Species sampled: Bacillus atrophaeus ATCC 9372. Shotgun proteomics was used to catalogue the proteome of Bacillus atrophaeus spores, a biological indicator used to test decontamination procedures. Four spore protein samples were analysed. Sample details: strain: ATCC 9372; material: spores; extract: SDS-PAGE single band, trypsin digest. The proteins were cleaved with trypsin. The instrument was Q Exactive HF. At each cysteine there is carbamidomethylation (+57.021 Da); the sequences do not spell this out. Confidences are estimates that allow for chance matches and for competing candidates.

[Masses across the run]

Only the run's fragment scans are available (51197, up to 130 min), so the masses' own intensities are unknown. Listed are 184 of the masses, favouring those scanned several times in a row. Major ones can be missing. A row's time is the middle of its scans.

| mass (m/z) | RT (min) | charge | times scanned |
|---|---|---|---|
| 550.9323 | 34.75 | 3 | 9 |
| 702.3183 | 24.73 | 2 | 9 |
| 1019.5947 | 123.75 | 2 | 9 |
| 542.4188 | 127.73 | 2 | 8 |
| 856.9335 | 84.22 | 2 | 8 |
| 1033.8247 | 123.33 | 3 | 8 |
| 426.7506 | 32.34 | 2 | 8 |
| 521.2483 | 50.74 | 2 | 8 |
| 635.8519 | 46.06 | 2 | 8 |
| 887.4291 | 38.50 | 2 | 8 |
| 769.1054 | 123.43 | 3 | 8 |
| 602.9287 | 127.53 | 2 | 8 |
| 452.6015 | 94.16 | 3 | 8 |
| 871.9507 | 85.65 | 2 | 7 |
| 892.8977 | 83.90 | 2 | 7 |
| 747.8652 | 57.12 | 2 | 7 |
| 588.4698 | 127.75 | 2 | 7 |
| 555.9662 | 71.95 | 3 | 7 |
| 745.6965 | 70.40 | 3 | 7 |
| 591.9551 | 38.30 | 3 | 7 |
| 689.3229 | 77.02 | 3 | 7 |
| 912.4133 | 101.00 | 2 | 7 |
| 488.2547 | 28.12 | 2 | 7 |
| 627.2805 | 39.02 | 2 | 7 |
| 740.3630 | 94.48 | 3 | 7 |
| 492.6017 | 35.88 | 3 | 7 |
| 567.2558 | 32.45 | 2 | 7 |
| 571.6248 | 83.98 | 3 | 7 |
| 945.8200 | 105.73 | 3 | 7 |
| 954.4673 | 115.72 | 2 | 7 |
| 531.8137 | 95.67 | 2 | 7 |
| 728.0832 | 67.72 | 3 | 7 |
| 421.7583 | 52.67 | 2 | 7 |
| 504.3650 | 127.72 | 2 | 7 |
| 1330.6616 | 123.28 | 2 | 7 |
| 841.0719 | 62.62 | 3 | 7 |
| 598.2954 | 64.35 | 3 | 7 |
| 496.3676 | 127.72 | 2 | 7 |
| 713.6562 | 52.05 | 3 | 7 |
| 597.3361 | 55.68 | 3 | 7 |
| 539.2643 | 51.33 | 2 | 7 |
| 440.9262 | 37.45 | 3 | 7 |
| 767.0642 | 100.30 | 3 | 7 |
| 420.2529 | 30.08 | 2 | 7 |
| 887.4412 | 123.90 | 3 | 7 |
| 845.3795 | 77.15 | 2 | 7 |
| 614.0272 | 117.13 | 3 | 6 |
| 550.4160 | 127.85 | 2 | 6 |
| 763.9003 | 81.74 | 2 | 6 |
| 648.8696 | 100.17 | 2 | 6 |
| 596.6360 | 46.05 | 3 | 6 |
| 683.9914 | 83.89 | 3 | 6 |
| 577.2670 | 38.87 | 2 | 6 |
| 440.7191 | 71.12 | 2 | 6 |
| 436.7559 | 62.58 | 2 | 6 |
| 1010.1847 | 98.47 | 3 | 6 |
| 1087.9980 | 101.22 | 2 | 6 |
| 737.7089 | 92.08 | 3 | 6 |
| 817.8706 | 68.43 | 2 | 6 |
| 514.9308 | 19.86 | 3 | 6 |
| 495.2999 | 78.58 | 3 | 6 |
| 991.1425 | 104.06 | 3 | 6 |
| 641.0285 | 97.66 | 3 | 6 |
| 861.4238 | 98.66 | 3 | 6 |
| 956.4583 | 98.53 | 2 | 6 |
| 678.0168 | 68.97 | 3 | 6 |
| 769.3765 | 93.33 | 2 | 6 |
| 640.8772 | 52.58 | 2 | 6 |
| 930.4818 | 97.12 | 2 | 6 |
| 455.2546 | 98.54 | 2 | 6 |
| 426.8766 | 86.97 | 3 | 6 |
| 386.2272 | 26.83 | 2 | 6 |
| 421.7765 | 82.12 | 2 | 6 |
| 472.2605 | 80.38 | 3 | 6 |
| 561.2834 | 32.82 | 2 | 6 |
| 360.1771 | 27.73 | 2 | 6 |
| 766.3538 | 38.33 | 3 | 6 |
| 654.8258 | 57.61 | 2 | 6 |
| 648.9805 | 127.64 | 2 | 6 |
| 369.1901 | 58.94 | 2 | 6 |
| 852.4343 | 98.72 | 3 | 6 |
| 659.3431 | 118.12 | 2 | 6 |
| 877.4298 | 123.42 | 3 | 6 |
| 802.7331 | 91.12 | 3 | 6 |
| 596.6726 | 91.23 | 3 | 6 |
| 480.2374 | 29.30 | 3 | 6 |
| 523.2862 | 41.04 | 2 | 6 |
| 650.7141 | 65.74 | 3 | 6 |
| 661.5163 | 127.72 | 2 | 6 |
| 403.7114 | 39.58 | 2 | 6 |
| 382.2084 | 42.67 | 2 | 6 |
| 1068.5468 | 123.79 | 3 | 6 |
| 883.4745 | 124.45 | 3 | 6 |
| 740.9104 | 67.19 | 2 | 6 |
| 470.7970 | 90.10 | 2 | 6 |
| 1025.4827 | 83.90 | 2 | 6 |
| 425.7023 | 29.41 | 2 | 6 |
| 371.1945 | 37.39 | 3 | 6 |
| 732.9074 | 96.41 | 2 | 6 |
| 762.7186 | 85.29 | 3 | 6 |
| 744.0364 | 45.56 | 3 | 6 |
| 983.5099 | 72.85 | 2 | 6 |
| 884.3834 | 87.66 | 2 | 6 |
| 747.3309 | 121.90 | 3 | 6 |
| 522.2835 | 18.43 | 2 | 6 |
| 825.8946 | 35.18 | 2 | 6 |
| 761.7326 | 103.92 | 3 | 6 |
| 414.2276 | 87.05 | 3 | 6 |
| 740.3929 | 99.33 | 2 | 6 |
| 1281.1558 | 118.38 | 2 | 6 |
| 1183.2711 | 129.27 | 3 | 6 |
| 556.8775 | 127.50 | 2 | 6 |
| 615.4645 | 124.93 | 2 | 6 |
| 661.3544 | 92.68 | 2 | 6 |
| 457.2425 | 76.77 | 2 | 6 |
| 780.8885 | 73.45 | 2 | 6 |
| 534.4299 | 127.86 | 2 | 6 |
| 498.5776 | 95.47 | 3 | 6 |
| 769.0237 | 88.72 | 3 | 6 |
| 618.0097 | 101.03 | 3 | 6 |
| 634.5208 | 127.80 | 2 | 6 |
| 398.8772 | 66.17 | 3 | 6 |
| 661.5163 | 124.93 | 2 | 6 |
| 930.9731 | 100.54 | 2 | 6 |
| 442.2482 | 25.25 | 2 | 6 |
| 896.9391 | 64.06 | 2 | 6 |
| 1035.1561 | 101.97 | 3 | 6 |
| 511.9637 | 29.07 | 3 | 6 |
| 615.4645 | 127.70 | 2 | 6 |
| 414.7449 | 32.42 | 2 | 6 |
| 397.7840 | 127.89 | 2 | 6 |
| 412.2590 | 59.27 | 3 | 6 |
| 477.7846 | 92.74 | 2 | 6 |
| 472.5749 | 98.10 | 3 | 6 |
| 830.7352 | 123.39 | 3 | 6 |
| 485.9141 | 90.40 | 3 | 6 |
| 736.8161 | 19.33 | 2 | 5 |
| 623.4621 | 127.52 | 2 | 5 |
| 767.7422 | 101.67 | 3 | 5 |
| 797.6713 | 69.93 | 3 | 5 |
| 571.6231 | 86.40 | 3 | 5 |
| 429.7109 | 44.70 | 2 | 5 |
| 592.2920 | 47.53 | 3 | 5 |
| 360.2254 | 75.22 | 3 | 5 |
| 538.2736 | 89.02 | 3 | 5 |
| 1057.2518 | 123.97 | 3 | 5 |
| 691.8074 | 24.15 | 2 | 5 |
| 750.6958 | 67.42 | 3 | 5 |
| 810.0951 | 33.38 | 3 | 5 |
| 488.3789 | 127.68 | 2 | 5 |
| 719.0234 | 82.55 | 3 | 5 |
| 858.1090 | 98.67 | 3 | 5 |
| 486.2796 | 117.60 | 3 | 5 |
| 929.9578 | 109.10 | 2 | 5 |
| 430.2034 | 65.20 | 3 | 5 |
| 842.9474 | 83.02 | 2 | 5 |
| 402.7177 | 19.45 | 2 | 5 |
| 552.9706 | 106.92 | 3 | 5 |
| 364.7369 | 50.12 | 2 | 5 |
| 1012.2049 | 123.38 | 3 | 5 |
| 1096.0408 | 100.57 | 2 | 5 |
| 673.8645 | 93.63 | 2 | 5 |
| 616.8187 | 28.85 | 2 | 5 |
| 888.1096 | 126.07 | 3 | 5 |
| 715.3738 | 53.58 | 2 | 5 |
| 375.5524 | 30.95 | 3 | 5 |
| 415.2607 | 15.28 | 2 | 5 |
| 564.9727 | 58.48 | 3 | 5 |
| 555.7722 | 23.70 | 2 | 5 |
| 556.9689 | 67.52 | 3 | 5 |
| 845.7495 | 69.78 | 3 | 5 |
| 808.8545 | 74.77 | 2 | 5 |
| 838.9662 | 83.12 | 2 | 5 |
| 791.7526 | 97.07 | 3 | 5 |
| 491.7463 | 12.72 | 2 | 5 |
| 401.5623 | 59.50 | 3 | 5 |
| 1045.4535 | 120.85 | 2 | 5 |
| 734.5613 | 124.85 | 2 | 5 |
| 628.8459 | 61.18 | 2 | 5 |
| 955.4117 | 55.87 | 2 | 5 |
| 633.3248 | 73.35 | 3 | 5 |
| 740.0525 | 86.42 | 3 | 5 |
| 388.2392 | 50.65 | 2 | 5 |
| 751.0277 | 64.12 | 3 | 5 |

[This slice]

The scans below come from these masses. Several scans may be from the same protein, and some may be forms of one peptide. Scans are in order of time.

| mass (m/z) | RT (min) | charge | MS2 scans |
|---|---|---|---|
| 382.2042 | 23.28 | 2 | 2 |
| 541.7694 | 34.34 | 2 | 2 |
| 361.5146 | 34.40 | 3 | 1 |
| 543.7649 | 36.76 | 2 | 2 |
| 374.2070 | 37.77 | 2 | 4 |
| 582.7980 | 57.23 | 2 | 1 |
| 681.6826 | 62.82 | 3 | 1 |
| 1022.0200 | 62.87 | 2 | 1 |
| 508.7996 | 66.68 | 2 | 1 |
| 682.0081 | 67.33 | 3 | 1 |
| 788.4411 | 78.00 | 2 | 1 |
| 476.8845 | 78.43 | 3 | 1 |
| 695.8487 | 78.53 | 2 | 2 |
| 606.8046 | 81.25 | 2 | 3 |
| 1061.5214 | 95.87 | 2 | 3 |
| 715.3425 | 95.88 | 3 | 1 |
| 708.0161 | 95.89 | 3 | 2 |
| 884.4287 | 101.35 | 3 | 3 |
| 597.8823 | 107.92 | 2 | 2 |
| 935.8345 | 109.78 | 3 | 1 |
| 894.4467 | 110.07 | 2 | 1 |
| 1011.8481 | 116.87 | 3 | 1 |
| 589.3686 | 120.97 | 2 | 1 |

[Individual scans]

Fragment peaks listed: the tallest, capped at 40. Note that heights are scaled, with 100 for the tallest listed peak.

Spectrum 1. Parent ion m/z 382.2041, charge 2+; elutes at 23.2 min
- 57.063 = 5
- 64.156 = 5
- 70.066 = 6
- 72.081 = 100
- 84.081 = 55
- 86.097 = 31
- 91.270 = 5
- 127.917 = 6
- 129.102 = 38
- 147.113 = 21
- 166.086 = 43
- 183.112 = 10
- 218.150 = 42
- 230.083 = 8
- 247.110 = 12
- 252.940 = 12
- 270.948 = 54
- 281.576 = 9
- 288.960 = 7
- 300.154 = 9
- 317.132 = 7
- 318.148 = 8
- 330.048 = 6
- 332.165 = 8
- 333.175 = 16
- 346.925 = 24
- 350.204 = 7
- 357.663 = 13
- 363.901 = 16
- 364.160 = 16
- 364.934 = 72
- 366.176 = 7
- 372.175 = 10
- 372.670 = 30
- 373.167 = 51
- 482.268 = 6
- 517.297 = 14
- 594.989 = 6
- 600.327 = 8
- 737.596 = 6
Likeliest peptide: VM(+15.99)ALDAK [near certain, 99%]
Assigned peaks: 72.081 = imm. V, 84.081 = imm. K-NH3, 86.097 = imm. L/I, 129.102 = y1-H2O, 147.113 = y1, 183.112 = b2-CH4SO, 218.150 = y2, 247.110 = b2, 300.154 = internal ALD, 318.148 = b3, 332.165 = internal M(+15.99)AL, 333.175 = y3, 350.204 = prec-CH4SO++, 517.297 = y5

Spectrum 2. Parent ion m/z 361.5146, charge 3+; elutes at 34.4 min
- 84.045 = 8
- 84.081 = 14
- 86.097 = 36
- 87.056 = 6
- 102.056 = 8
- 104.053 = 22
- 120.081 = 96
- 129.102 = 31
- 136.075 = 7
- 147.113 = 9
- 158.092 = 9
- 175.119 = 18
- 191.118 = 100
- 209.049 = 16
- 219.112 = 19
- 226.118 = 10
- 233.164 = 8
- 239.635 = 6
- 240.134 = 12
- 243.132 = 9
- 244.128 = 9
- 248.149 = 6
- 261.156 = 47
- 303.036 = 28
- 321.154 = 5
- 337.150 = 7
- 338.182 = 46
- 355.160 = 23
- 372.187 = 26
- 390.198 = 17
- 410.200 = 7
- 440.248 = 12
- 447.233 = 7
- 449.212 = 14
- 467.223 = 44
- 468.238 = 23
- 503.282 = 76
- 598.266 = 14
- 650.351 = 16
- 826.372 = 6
Likeliest peptide: QKDIMEYR [near certain, 99%]
Assigned peaks: 84.045 = imm. E-H2O, 84.081 = imm. K-NH3, 86.097 = imm. L/I, 102.056 = imm. E, 104.053 = imm. M, 120.081 = b2-H2O++, 136.075 = imm. Y, 158.092 = y1-NH3, 175.119 = y1, 240.134 = b2-NH3, 244.128 = internal KD, 321.154 = y2-NH3, 338.182 = y2, 355.160 = b3-NH3, 372.187 = b3, 449.212 = y3-H2O, 467.223 = y3, 468.238 = b4-NH3, 598.266 = y4, 826.372 = y6

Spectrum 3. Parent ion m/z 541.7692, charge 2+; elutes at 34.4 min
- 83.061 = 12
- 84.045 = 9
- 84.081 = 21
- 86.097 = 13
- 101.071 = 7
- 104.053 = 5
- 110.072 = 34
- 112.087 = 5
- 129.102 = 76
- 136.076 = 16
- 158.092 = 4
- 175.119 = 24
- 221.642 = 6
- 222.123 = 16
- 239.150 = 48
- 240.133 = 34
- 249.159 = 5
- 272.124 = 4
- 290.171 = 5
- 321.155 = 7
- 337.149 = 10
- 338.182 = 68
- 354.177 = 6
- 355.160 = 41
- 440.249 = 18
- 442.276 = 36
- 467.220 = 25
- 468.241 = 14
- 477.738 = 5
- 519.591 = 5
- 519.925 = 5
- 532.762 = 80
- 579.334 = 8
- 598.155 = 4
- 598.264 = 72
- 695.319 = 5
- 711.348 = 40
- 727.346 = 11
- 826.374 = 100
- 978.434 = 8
Same neutral mass as scan 2, at another charge and at about the same time. Shared peaks include that scan's y1, y2, y3, y4 and y6.
Likeliest peptide: QKDIMEYR [near certain, 99%]
Assigned peaks: 84.045 = imm. E-H2O, 84.081 = imm. K-NH3, 86.097 = imm. L/I, 101.071 = a1, 104.053 = imm. M, 112.087 = imm. R-NH3, 136.076 = imm. Y, 158.092 = y1-NH3, 175.119 = y1, 239.150 = b2-H2O, 240.133 = b2-NH3, 321.155 = y2-NH3, 338.182 = y2, 354.177 = b3-H2O, 355.160 = b3-NH3, 467.220 = y3, 468.241 = b4-NH3, 477.738 = y7++, 532.762 = prec-H2O++, 598.264 = y4, 711.348 = y5, 727.346 = b6-H2O, 826.374 = y6

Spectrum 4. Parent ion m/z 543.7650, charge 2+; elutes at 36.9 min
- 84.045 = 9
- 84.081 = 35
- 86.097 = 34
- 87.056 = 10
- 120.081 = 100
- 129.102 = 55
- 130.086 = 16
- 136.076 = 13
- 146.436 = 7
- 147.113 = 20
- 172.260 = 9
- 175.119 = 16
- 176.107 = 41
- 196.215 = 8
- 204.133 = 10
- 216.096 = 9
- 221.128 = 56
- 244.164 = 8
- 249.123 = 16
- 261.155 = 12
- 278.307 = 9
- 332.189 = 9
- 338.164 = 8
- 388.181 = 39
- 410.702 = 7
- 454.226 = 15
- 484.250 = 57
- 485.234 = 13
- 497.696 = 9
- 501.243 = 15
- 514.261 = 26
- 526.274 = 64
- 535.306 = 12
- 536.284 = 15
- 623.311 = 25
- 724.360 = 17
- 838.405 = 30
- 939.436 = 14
Likeliest peptide: FYDNNKTGK [toss-up, 60%]; else something else [toss-up, 40%]
Assigned peaks: 84.081 = imm. K-NH3, 87.056 = imm. N, 120.081 = imm. F, 129.102 = y1-H2O, 130.086 = y1-NH3, 136.076 = imm. Y, 147.113 = y1, 204.133 = y2, 939.436 = y8

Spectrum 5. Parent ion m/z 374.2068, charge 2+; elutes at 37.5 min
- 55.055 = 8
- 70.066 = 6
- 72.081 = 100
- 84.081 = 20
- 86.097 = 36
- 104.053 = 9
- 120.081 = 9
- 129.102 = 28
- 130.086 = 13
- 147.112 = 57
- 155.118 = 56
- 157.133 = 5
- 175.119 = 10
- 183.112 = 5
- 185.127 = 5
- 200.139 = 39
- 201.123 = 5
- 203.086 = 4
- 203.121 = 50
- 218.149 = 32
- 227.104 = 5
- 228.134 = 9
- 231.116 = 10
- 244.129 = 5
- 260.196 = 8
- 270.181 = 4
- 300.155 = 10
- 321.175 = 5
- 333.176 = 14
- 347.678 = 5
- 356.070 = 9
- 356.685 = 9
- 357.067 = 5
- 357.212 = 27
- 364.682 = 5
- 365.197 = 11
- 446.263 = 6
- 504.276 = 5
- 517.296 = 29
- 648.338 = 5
Relative to scan 1, this peptide measures about 15.99 Da lighter. The peaks in common include scan 1's y1, y2, y3 and y5. Moved by the same mass: scan 1's b2 to 231.116.
Likeliest peptide: VMALDAK [near certain, 99%]
Assigned peaks: 72.081 = imm. V, 84.081 = imm. K-NH3, 86.097 = imm. L/I, 104.053 = imm. M, 129.102 = y1-H2O, 130.086 = y1-NH3, 147.112 = y1, 157.133 = internal AL-CO, 185.127 = internal AL, 200.139 = y2-H2O, 201.123 = y2-NH3, 203.086 = internal MA, 203.121 = a2, 218.149 = y2, 231.116 = b2, 300.155 = internal ALD, 333.176 = y3, 365.197 = prec-H2O++, 446.263 = y4, 517.296 = y5, 648.338 = y6

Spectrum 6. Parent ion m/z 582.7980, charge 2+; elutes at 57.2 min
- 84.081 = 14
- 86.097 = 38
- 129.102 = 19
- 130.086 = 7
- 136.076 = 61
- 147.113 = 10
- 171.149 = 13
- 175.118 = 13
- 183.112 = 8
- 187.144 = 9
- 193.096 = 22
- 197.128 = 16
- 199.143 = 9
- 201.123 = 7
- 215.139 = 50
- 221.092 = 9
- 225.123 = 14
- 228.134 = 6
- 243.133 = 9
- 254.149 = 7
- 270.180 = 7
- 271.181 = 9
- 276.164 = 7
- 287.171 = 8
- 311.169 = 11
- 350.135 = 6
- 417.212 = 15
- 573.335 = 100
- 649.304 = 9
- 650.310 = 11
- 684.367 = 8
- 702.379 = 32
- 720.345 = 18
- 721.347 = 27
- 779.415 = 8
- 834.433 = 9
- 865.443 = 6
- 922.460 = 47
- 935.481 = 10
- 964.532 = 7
Likeliest peptide: ELGYEPTVTR [near certain, 99%]
Assigned peaks: 86.097 = imm. L/I, 136.076 = imm. Y, 175.118 = y1, 183.112 = internal TV-H2O, 193.096 = internal GY-CO, 201.123 = internal TV, 215.139 = a2, 221.092 = internal GY, 225.123 = b2-H2O, 243.133 = b2, 276.164 = y2, 287.171 = y5++, 350.135 = internal GYE, 573.335 = y5, 684.367 = y6-H2O, 702.379 = y6, 865.443 = y7, 922.460 = y8

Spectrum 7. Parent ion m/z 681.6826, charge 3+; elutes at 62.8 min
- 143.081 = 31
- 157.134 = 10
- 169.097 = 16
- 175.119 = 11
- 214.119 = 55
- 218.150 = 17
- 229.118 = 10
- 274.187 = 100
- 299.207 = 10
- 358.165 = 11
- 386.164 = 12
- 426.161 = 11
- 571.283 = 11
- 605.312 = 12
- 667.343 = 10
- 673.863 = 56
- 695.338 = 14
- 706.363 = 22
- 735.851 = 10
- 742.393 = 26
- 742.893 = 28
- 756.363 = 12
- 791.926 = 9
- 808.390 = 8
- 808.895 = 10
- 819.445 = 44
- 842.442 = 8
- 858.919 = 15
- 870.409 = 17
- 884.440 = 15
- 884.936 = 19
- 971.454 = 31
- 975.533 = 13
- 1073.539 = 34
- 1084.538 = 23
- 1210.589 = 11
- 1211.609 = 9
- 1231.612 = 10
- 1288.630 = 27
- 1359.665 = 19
Likeliest peptide: AAALTGAQAGFLTNGQHTDAK [near certain, 99%]
Assigned peaks: 143.081 = b2, 214.119 = b3, 218.150 = y2, 571.283 = y5, 667.343 = b8-NH3, 735.851 = y14-NH3++, 756.363 = y7, 808.390 = y16++, 808.895 = y16++ M+1, 858.919 = y17++, 870.409 = y8, 971.454 = y9, 1084.538 = y10, 1231.612 = y11, 1288.630 = y12, 1359.665 = y13

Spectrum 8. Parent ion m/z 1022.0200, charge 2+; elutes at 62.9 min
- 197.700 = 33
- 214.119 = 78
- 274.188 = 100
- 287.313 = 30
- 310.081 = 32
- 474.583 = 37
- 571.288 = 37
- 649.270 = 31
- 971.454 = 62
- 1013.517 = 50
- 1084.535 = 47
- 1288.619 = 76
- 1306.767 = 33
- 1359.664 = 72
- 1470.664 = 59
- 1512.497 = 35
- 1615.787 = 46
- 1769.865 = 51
Same neutral mass as scan 7, at another charge and at about the same time. The peaks in common include that scan's b3, y5, y9, y10, y12 and y13.
Likeliest peptide: AAALTGAQAGFLTNGQHTDAK [very likely, 90%]
Assigned peaks: 214.119 = b3, 571.288 = y5, 971.454 = y9, 1013.517 = prec-NH3++, 1084.535 = y10, 1288.619 = y12, 1359.664 = y13, 1615.787 = y16

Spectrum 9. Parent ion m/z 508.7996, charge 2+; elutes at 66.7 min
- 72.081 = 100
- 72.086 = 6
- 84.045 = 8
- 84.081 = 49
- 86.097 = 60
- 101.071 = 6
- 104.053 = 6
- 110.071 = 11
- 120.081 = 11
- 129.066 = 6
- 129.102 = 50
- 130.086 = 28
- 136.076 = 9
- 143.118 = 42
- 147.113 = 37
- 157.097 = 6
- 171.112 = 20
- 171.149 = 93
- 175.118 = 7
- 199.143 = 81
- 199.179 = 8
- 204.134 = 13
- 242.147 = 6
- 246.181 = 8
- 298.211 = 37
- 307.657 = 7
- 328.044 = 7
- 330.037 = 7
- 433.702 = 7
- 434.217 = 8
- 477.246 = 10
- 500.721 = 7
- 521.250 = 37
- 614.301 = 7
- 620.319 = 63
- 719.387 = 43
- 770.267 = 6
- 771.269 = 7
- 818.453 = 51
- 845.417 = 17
Likeliest peptide: VVVVVSAMGR [near certain, 99%]
Assigned peaks: 72.081 = imm. V, 104.053 = imm. M, 171.149 = a2, 175.118 = y1, 199.143 = b2, 298.211 = b3, 434.217 = y4, 521.250 = y5, 620.319 = y6, 719.387 = y7, 818.453 = y8

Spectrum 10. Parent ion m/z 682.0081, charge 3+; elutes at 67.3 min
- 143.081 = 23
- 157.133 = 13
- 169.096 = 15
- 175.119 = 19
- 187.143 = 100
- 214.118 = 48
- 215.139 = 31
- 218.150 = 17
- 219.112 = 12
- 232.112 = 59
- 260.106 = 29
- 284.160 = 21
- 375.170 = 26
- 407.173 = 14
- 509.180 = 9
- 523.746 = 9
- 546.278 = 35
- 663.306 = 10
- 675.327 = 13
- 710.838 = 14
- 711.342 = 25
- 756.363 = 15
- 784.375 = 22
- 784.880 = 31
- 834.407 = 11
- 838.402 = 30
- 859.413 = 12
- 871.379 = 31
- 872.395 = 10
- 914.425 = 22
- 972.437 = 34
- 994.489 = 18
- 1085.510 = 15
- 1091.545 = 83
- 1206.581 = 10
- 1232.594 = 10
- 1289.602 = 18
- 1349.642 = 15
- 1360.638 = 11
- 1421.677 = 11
Compared with scan 7, the neutral mass is about 0.98 Da heavier. The peaks in common include that scan's b2, b3, y2 and y7. Shifted by that mass: that scan's y8 to 871.379, y9 to 972.437, y10 to 1085.510, y11 to 1232.594, y12 to 1289.602.
Likeliest peptide: AAALTGAQAGFLTN(+0.98)GQHTDAK [near certain, 98%]
Assigned peaks: 143.081 = b2, 214.118 = b3, 218.150 = y2, 756.363 = y7, 859.413 = y17++, 871.379 = y8, 972.437 = y9, 1085.510 = y10, 1232.594 = y11, 1289.602 = y12, 1360.638 = y13

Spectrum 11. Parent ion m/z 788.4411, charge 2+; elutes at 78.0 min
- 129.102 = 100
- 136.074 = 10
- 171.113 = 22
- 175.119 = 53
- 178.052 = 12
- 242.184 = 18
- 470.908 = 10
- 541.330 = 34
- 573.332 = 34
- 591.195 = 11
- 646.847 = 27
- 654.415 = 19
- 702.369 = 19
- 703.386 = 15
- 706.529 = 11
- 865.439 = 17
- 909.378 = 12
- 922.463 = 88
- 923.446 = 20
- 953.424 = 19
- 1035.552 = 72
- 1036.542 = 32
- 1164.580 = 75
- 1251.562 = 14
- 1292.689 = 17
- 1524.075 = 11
Against scan 6, this peptide measures about 411.29 Da heavier. Recurring here: that scan's y1, y5, y6, y7 and y8. Moved by the same mass: that scan's b2 to 654.415 (b6 here).
Likeliest peptide: GILKELGYEPTVTR [near certain, 99%]
Assigned peaks: 136.074 = imm. Y, 171.113 = b2, 175.119 = y1, 242.184 = internal LK, 541.330 = b5, 573.332 = y5, 646.847 = y11++, 654.415 = b6, 702.369 = y6, 703.386 = y12++, 865.439 = y7, 922.463 = y8, 1035.552 = y9, 1164.580 = y10, 1292.689 = y11

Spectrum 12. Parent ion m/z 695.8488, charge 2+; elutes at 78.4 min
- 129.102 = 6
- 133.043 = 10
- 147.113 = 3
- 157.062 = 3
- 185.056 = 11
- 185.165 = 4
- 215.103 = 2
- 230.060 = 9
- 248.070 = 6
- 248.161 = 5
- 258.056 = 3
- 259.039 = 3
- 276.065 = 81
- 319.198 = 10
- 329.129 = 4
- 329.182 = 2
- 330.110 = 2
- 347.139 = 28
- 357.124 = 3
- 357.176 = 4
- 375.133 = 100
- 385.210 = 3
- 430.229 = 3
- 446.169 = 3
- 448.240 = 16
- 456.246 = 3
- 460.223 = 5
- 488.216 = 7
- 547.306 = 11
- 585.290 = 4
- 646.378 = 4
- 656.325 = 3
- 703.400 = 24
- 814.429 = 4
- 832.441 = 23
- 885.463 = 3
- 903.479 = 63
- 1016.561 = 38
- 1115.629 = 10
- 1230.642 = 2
Likeliest peptide: CDVIAEGVVEATK [near certain, 99%]
Assigned peaks: 129.102 = y1-H2O, 133.043 = a1, 147.113 = y1, 215.103 = internal DV, 248.070 = a2, 248.161 = y2, 258.056 = b2-H2O, 276.065 = b2, 319.198 = y3, 347.139 = a3, 357.124 = b3-H2O, 357.176 = internal AEGV, 375.133 = b3, 385.210 = internal EGVV, 430.229 = y4-H2O, 448.240 = y4, 460.223 = a4, 488.216 = b4, 547.306 = y5, 646.378 = y6, 703.400 = y7, 814.429 = y8-H2O, 832.441 = y8, 885.463 = y9-H2O, 903.479 = y9, 1016.561 = y10, 1115.629 = y11

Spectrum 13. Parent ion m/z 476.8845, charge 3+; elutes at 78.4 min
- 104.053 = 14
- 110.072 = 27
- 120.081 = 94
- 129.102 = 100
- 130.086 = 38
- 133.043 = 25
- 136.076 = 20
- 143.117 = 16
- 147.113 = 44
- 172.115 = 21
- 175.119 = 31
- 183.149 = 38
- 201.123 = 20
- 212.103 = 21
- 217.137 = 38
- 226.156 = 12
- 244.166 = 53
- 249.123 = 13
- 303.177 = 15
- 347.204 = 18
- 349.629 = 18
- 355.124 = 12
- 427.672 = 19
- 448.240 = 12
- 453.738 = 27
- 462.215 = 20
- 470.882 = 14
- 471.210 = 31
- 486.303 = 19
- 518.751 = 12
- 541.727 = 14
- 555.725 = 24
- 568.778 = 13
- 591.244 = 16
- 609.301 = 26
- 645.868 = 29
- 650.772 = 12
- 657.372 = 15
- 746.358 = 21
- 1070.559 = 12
Likeliest peptide: CDVIAEGVVEATK + a calcium ion in place of two protons (+37.947 Da) (site open) [toss-up, 40%]; else something else [toss-up, 60%]
Assigned peaks: 129.102 = y1-H2O, 130.086 = y1-NH3, 133.043 = a1, 147.113 = y1, 448.240 = y4, 462.215 = y9-H2O++, 470.882 = prec-H2O+++, 471.210 = y9++, 518.751 = y10-H2O++, 568.778 = y11-NH3++

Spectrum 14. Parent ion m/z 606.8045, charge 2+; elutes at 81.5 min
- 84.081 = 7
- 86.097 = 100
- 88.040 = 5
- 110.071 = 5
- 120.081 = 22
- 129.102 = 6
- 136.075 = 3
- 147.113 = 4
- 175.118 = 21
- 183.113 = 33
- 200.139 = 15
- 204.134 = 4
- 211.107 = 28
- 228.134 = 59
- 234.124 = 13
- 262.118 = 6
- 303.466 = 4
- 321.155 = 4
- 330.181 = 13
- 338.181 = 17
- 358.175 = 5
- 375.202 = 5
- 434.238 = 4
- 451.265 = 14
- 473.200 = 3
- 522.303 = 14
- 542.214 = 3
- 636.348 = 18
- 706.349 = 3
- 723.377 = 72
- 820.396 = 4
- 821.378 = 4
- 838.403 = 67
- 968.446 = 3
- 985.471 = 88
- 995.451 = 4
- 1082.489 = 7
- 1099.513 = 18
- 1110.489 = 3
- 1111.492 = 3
Likeliest peptide: LNFDSNALYR [near certain, 99%]
Assigned peaks: 86.097 = imm. L/I, 88.040 = imm. D, 120.081 = imm. F, 136.075 = imm. Y, 175.118 = y1, 200.139 = a2, 211.107 = b2-NH3, 228.134 = b2, 234.124 = internal NF-CO, 262.118 = internal NF, 321.155 = y2-NH3, 338.181 = y2, 358.175 = b3-NH3, 375.202 = b3, 434.238 = y3-NH3, 451.265 = y3, 473.200 = b4-NH3, 522.303 = y4, 636.348 = y5, 706.349 = y6-NH3, 723.377 = y6, 820.396 = y7-H2O, 821.378 = y7-NH3, 838.403 = y7, 968.446 = y8-NH3, 985.471 = y8, 1082.489 = y9-NH3, 1099.513 = y9

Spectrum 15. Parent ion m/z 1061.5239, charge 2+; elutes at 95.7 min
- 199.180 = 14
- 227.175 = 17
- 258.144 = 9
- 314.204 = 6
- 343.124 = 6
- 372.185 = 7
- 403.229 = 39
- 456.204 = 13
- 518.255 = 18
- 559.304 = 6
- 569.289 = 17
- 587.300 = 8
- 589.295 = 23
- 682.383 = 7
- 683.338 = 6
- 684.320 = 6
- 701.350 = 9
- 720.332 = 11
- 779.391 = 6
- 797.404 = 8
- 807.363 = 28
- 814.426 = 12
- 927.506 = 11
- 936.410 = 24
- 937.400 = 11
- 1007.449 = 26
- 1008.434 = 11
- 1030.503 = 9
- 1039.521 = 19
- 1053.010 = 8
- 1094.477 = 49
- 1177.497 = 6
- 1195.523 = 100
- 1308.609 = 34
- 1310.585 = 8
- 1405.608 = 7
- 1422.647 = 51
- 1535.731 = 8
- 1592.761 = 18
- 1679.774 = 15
Likeliest peptide: ILSESGLNITSAESMADGAQK [near certain, 99%]
Assigned peaks: 199.180 = a2, 227.175 = b2, 258.144 = y2-NH3, 314.204 = b3, 372.185 = internal SGLN, 403.229 = y4, 518.255 = y5, 559.304 = a6, 569.289 = b6-H2O, 587.300 = b6, 589.295 = y6, 682.383 = b7-H2O, 720.332 = y7, 797.404 = b8-NH3, 807.363 = y8, 814.426 = b8, 927.506 = b9, 936.410 = y9, 1007.449 = y10, 1053.010 = prec-NH3++, 1094.477 = y11, 1177.497 = y12-H2O, 1195.523 = y12, 1308.609 = y13, 1405.608 = y14-NH3, 1422.647 = y14, 1535.731 = y15, 1592.761 = y16, 1679.774 = y17

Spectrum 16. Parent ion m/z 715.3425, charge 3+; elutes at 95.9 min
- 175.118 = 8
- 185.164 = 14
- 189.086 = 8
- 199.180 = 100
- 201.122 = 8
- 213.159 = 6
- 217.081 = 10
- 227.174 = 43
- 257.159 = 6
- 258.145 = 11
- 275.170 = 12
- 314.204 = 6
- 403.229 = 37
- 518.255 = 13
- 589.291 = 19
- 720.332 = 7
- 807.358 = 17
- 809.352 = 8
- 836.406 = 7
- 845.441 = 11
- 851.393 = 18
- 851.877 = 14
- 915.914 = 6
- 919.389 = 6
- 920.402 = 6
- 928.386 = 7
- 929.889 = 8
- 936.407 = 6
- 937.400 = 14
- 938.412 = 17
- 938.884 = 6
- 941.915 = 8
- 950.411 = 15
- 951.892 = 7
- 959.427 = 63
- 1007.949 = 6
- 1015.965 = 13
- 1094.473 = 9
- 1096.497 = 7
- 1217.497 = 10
Against scan 15, the neutral mass is about 21.97 Da heavier. Recurring here: that scan's b3, y4, y5, y6, y7, y8, y9 and y11. Moved by the same mass: scan 15's b8 to 836.406.
Likeliest peptide: ILSESGLNITSAESMADGAQK plus a sodium ion in place of a proton (+21.982 Da), site not determined [very likely, 90%]
Assigned peaks: 189.086 = internal TS, 199.180 = a2, 201.122 = internal LS, 217.081 = internal ES, 227.174 = b2, 257.159 = y2-H2O, 258.145 = y2-NH3, 275.170 = y2, 314.204 = b3, 403.229 = y4, 518.255 = y5, 589.291 = y6, 720.332 = y7, 807.358 = y8, 836.406 = b8, 915.914 = y18++, 919.389 = y9-NH3, 936.407 = y9, 950.411 = y19-H2O++, 959.427 = y19++, 1015.965 = y20++, 1094.473 = y11

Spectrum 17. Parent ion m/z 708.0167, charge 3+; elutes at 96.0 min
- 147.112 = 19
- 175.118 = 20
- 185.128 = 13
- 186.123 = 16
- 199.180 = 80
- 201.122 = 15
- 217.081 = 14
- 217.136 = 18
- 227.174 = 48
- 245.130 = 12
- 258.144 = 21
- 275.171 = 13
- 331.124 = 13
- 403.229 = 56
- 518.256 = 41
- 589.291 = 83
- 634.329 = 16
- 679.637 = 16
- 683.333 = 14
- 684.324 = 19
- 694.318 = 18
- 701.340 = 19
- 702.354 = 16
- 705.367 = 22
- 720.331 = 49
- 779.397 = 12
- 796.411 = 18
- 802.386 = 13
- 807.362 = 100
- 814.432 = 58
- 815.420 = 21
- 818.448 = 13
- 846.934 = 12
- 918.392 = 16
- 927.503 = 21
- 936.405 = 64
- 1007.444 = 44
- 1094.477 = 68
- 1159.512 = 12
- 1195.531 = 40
The same neutral mass as scan 15, in a different charge state and at about the same time. Shared peaks include scan 15's y5, y6, y7, y8, y9, y10, y11 and y12.
Likeliest peptide: ILSESGLNITSAESMADGAQK [very likely, 95%]
Assigned peaks: 147.112 = y1, 199.180 = a2, 201.122 = internal LS, 217.081 = internal SE, 227.174 = b2, 258.144 = y2-NH3, 275.171 = y2, 403.229 = y4, 518.256 = y5, 589.291 = y6, 720.331 = y7, 796.411 = b8-H2O, 807.362 = y8, 814.432 = b8, 918.392 = y9-H2O, 927.503 = b9, 936.405 = y9, 1007.444 = y10, 1094.477 = y11, 1195.531 = y12

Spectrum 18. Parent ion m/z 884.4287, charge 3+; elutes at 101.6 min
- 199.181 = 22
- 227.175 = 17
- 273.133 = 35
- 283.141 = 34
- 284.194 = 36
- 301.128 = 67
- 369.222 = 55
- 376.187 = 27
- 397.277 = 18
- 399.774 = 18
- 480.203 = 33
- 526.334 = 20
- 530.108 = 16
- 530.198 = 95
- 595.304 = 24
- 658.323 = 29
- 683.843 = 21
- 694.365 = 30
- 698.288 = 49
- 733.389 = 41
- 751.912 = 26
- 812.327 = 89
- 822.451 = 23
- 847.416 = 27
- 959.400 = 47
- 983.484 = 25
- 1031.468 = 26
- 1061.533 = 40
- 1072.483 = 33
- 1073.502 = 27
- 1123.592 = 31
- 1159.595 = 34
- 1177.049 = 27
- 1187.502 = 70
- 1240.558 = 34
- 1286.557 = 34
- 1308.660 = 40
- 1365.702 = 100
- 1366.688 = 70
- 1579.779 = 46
Likeliest peptide: HYGGDPANFLDVGGGATAEKVTEAFK [very likely, 90%]
Assigned peaks: 273.133 = a2, 283.141 = internal PAN, 301.128 = b2, 376.187 = internal FLD, 480.203 = b9++, 530.198 = b5, 595.304 = y5, 694.365 = y6, 698.288 = b7, 812.327 = b8, 822.451 = y7, 959.400 = b9, 1061.533 = y21++, 1072.483 = b10, 1123.592 = y10, 1187.502 = b11, 1286.557 = b12, 1308.660 = y13, 1365.702 = y14, 1579.779 = y16

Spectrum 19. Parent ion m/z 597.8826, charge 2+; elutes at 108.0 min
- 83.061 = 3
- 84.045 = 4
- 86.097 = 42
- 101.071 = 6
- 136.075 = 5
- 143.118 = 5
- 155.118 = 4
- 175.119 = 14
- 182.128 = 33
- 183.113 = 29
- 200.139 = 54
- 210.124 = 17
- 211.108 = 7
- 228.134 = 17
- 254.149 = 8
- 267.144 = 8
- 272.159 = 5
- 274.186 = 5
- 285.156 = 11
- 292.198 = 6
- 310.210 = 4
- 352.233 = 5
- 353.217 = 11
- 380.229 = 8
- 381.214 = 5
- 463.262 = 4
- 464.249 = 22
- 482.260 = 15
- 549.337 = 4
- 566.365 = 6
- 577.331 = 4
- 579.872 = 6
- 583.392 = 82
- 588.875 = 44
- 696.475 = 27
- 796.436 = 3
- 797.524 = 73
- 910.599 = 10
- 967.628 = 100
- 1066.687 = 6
Likeliest peptide: QVGLTLPLVVR [near certain, 99%]
Assigned peaks: 84.045 = imm. Q-NH3, 86.097 = imm. L/I, 101.071 = a1, 175.119 = y1, 200.139 = a2, 210.124 = b2-H2O, 211.108 = b2-NH3, 228.134 = b2, 254.149 = internal GLT-H2O, 267.144 = b3-H2O, 272.159 = internal GLT, 274.186 = y2, 285.156 = b3, 292.198 = y5++, 310.210 = internal PLV, 380.229 = b4-H2O, 381.214 = b4-NH3, 482.260 = b5-NH3, 566.365 = y5-NH3, 583.392 = y5, 588.875 = prec-H2O++, 696.475 = y6, 797.524 = y7, 910.599 = y8, 967.628 = y9, 1066.687 = y10

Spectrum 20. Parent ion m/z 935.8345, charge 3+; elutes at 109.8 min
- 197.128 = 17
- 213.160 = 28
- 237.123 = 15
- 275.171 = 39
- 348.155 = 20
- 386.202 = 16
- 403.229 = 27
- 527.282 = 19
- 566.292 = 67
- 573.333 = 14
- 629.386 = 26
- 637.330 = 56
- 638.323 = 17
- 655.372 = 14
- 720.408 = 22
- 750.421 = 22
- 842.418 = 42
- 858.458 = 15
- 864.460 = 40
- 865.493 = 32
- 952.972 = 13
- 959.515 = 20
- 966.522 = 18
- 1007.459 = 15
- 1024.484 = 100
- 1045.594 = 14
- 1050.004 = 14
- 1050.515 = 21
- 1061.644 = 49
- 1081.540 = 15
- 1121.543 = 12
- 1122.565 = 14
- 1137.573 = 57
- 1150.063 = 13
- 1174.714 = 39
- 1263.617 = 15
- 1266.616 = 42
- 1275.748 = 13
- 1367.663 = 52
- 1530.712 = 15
Likeliest peptide: IVENAKPLPVITYTEICNLAYQGAK [near certain, 99%]
Assigned peaks: 197.128 = internal PV, 213.160 = b2, 275.171 = y3, 386.202 = y4-NH3, 403.229 = y4, 527.282 = b5, 566.292 = y5, 629.386 = b12-H2O++, 637.330 = y6, 655.372 = b6, 750.421 = y7, 864.460 = y8, 1007.459 = y9-NH3, 1024.484 = y9, 1061.644 = b10, 1137.573 = y10, 1174.714 = b11, 1266.616 = y11, 1275.748 = b12, 1367.663 = y12, 1530.712 = y13

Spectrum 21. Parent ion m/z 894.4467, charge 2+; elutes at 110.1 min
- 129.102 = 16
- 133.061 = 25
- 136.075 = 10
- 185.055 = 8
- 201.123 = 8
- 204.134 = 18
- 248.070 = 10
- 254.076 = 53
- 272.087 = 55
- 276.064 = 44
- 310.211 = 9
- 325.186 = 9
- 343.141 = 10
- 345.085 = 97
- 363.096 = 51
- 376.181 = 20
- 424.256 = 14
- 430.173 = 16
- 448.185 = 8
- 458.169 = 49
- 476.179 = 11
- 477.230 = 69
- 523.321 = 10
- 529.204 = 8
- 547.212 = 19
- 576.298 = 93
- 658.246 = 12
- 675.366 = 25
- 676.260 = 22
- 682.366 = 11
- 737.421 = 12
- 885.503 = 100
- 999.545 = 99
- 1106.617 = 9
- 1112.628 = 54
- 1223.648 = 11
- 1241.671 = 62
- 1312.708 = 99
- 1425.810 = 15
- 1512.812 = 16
Likeliest peptide: DCSIAEINPLVVTGDGK [near certain, 99%]
Assigned peaks: 129.102 = y1-H2O, 201.123 = internal SI, 204.134 = y2, 248.070 = a2, 276.064 = b2, 310.211 = internal PLV, 325.186 = internal INP, 345.085 = b3-H2O, 363.096 = b3, 376.181 = y4, 424.256 = internal NPLV, 448.185 = a4, 458.169 = b4-H2O, 476.179 = b4, 477.230 = y5, 529.204 = b5-H2O, 547.212 = b5, 576.298 = y6, 658.246 = b6-H2O, 675.366 = y7, 676.260 = b6, 885.503 = y9, 999.545 = y10, 1112.628 = y11, 1241.671 = y12, 1312.708 = y13, 1512.812 = y15

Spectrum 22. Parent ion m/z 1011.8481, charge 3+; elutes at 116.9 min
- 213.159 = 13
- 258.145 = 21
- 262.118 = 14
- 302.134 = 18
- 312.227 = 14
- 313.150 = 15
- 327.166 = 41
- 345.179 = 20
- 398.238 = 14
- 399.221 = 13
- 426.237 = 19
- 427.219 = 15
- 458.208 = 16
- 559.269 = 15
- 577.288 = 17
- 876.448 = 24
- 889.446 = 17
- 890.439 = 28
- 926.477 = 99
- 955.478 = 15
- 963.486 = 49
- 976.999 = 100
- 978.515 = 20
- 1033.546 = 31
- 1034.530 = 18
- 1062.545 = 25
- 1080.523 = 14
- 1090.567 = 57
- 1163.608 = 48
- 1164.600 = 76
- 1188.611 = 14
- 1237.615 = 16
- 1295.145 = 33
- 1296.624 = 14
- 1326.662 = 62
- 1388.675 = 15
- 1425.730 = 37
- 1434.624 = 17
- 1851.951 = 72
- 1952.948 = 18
Likeliest peptide: SGISVDFFNITPSEIVYTVSGNKTETAR as its M+1 isotope [near certain, 99%]
Assigned peaks: 213.159 = internal IV, 258.145 = b3, 262.118 = internal FN, 302.134 = internal SVD, 327.166 = b4-H2O, 345.179 = b4, 399.221 = internal ITPS, 426.237 = b5-H2O, 427.219 = internal PSEI, 559.269 = b6, 577.288 = y5, 876.448 = y8, 926.477 = y17++, 963.486 = y9, 976.999 = y18++, 1033.546 = y19++, 1062.545 = y10, 1080.523 = b10, 1090.567 = y20++, 1163.608 = y11, 1237.615 = y22++, 1295.145 = y23++, 1326.662 = y12, 1425.730 = y13, 1851.951 = y17, 1952.948 = b18-H2O

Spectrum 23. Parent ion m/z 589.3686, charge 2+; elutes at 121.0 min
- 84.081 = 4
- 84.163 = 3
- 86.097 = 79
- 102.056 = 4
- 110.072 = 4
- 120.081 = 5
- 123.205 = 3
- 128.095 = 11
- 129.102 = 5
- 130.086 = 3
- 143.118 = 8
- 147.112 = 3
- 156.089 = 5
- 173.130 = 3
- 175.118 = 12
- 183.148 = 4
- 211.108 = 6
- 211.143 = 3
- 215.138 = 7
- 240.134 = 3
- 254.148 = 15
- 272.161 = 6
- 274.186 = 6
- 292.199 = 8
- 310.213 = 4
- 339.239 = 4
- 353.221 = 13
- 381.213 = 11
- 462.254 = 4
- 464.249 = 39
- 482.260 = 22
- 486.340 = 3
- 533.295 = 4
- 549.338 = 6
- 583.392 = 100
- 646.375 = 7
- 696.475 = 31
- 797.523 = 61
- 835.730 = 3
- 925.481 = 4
Compared with scan 19, this peptide measures about 17.03 Da lighter. Shared peaks include scan 19's y1, y2, y5, y5++, y6 and y7. Moved by the same mass: that scan's b2 to 211.108.
Likeliest peptide: (-17.03)-QVGLTLPLVVR [near certain, 99%]
Assigned peaks: 86.097 = imm. L/I, 175.118 = y1, 183.148 = internal LP-CO, 211.108 = b2, 211.143 = internal LP, 215.138 = internal LT, 240.134 = a3, 254.148 = internal GLT-H2O, 272.161 = internal GLT, 274.186 = y2, 292.199 = y5++, 310.213 = internal PLV, 381.213 = b4, 464.249 = b5-H2O, 482.260 = b5, 486.340 = y4, 583.392 = y5, 696.475 = y6, 797.523 = y7

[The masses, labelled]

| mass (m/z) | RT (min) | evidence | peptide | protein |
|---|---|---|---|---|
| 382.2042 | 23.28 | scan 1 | VM(+15.99)ALDAK | sucC |
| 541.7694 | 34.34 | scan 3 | QKDIMEYR | sucC |
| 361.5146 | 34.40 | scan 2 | QKDIMEYR | sucC |
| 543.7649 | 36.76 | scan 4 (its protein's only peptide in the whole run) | FYDNNKTGK (uncertain) | ABC lipid transporter (ATP-binding protein) (A0ABM5M2A0), if the peptide is right (rests on one peptide) |
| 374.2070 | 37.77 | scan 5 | VMALDAK | sucC |
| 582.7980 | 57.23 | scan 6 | ELGYEPTVTR | Aspartokinase (A0ABN3Z9D3) |
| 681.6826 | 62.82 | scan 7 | AAALTGAQAGFLTNGQHTDAK | Aspartokinase (A0ABN3Z9D3) |
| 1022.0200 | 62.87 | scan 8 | AAALTGAQAGFLTNGQHTDAK | Aspartokinase (A0ABN3Z9D3) |
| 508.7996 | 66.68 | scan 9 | VVVVVSAMGR | Aspartokinase (A0ABN3Z9D3) |
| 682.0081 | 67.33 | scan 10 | AAALTGAQAGFLTN(+0.98)GQHTDAK | Aspartokinase (A0ABN3Z9D3) |
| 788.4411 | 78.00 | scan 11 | GILKELGYEPTVTR | Aspartokinase (A0ABN3Z9D3) |
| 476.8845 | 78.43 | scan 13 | CDVIAEGVVEATK, carrying a calcium ion in place of two protons (+37.947 Da) at an undetermined site (only a guess) | sucC, if the peptide is right |
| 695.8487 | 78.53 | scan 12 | CDVIAEGVVEATK | sucC |
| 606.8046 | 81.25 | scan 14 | LNFDSNALYR | sucC |
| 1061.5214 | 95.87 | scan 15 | ILSESGLNITSAESMADGAQK | sucC |
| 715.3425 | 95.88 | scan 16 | ILSESGLNITSAESMADGAQK plus a sodium ion in place of a proton (+21.982 Da), site not determined | sucC |
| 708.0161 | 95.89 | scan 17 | ILSESGLNITSAESMADGAQK | sucC |
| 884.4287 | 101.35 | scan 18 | HYGGDPANFLDVGGGATAEKVTEAFK | sucC |
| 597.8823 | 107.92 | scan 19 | QVGLTLPLVVR | sucC |
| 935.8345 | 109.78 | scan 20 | IVENAKPLPVITYTEICNLAYQGAK | Aspartokinase (A0ABN3Z9D3) |
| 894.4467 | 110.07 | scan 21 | DCSIAEINPLVVTGDGK | sucC |
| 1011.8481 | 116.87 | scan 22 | SGISVDFFNITPSEIVYTVSGNKTETAR as its M+1 isotope | Aspartokinase (A0ABN3Z9D3) |
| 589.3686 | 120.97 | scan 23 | (-17.03)-QVGLTLPLVVR | sucC |

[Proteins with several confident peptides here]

- Scans 1, 2, 3, 5, 12, 14, 15, 16, 17, 18, 19, 21 and 23: 8 peptides of Succinate--CoA ligase [ADP-forming] subunit beta (sucC, A0ABN3Z9V8). These scans cover residues 192-233, 278-303, 325-348 and 360-380 of its 385 residues. Scan 13 may belong here too.
- Scans 6, 7, 8, 9, 10, 11, 20 and 22: 6 peptides of Aspartokinase (BATR1942_06185, A0ABN3Z9D3). These scans cover residues 36-45, 97-117, 190-214 and 296-337 of its 404 residues.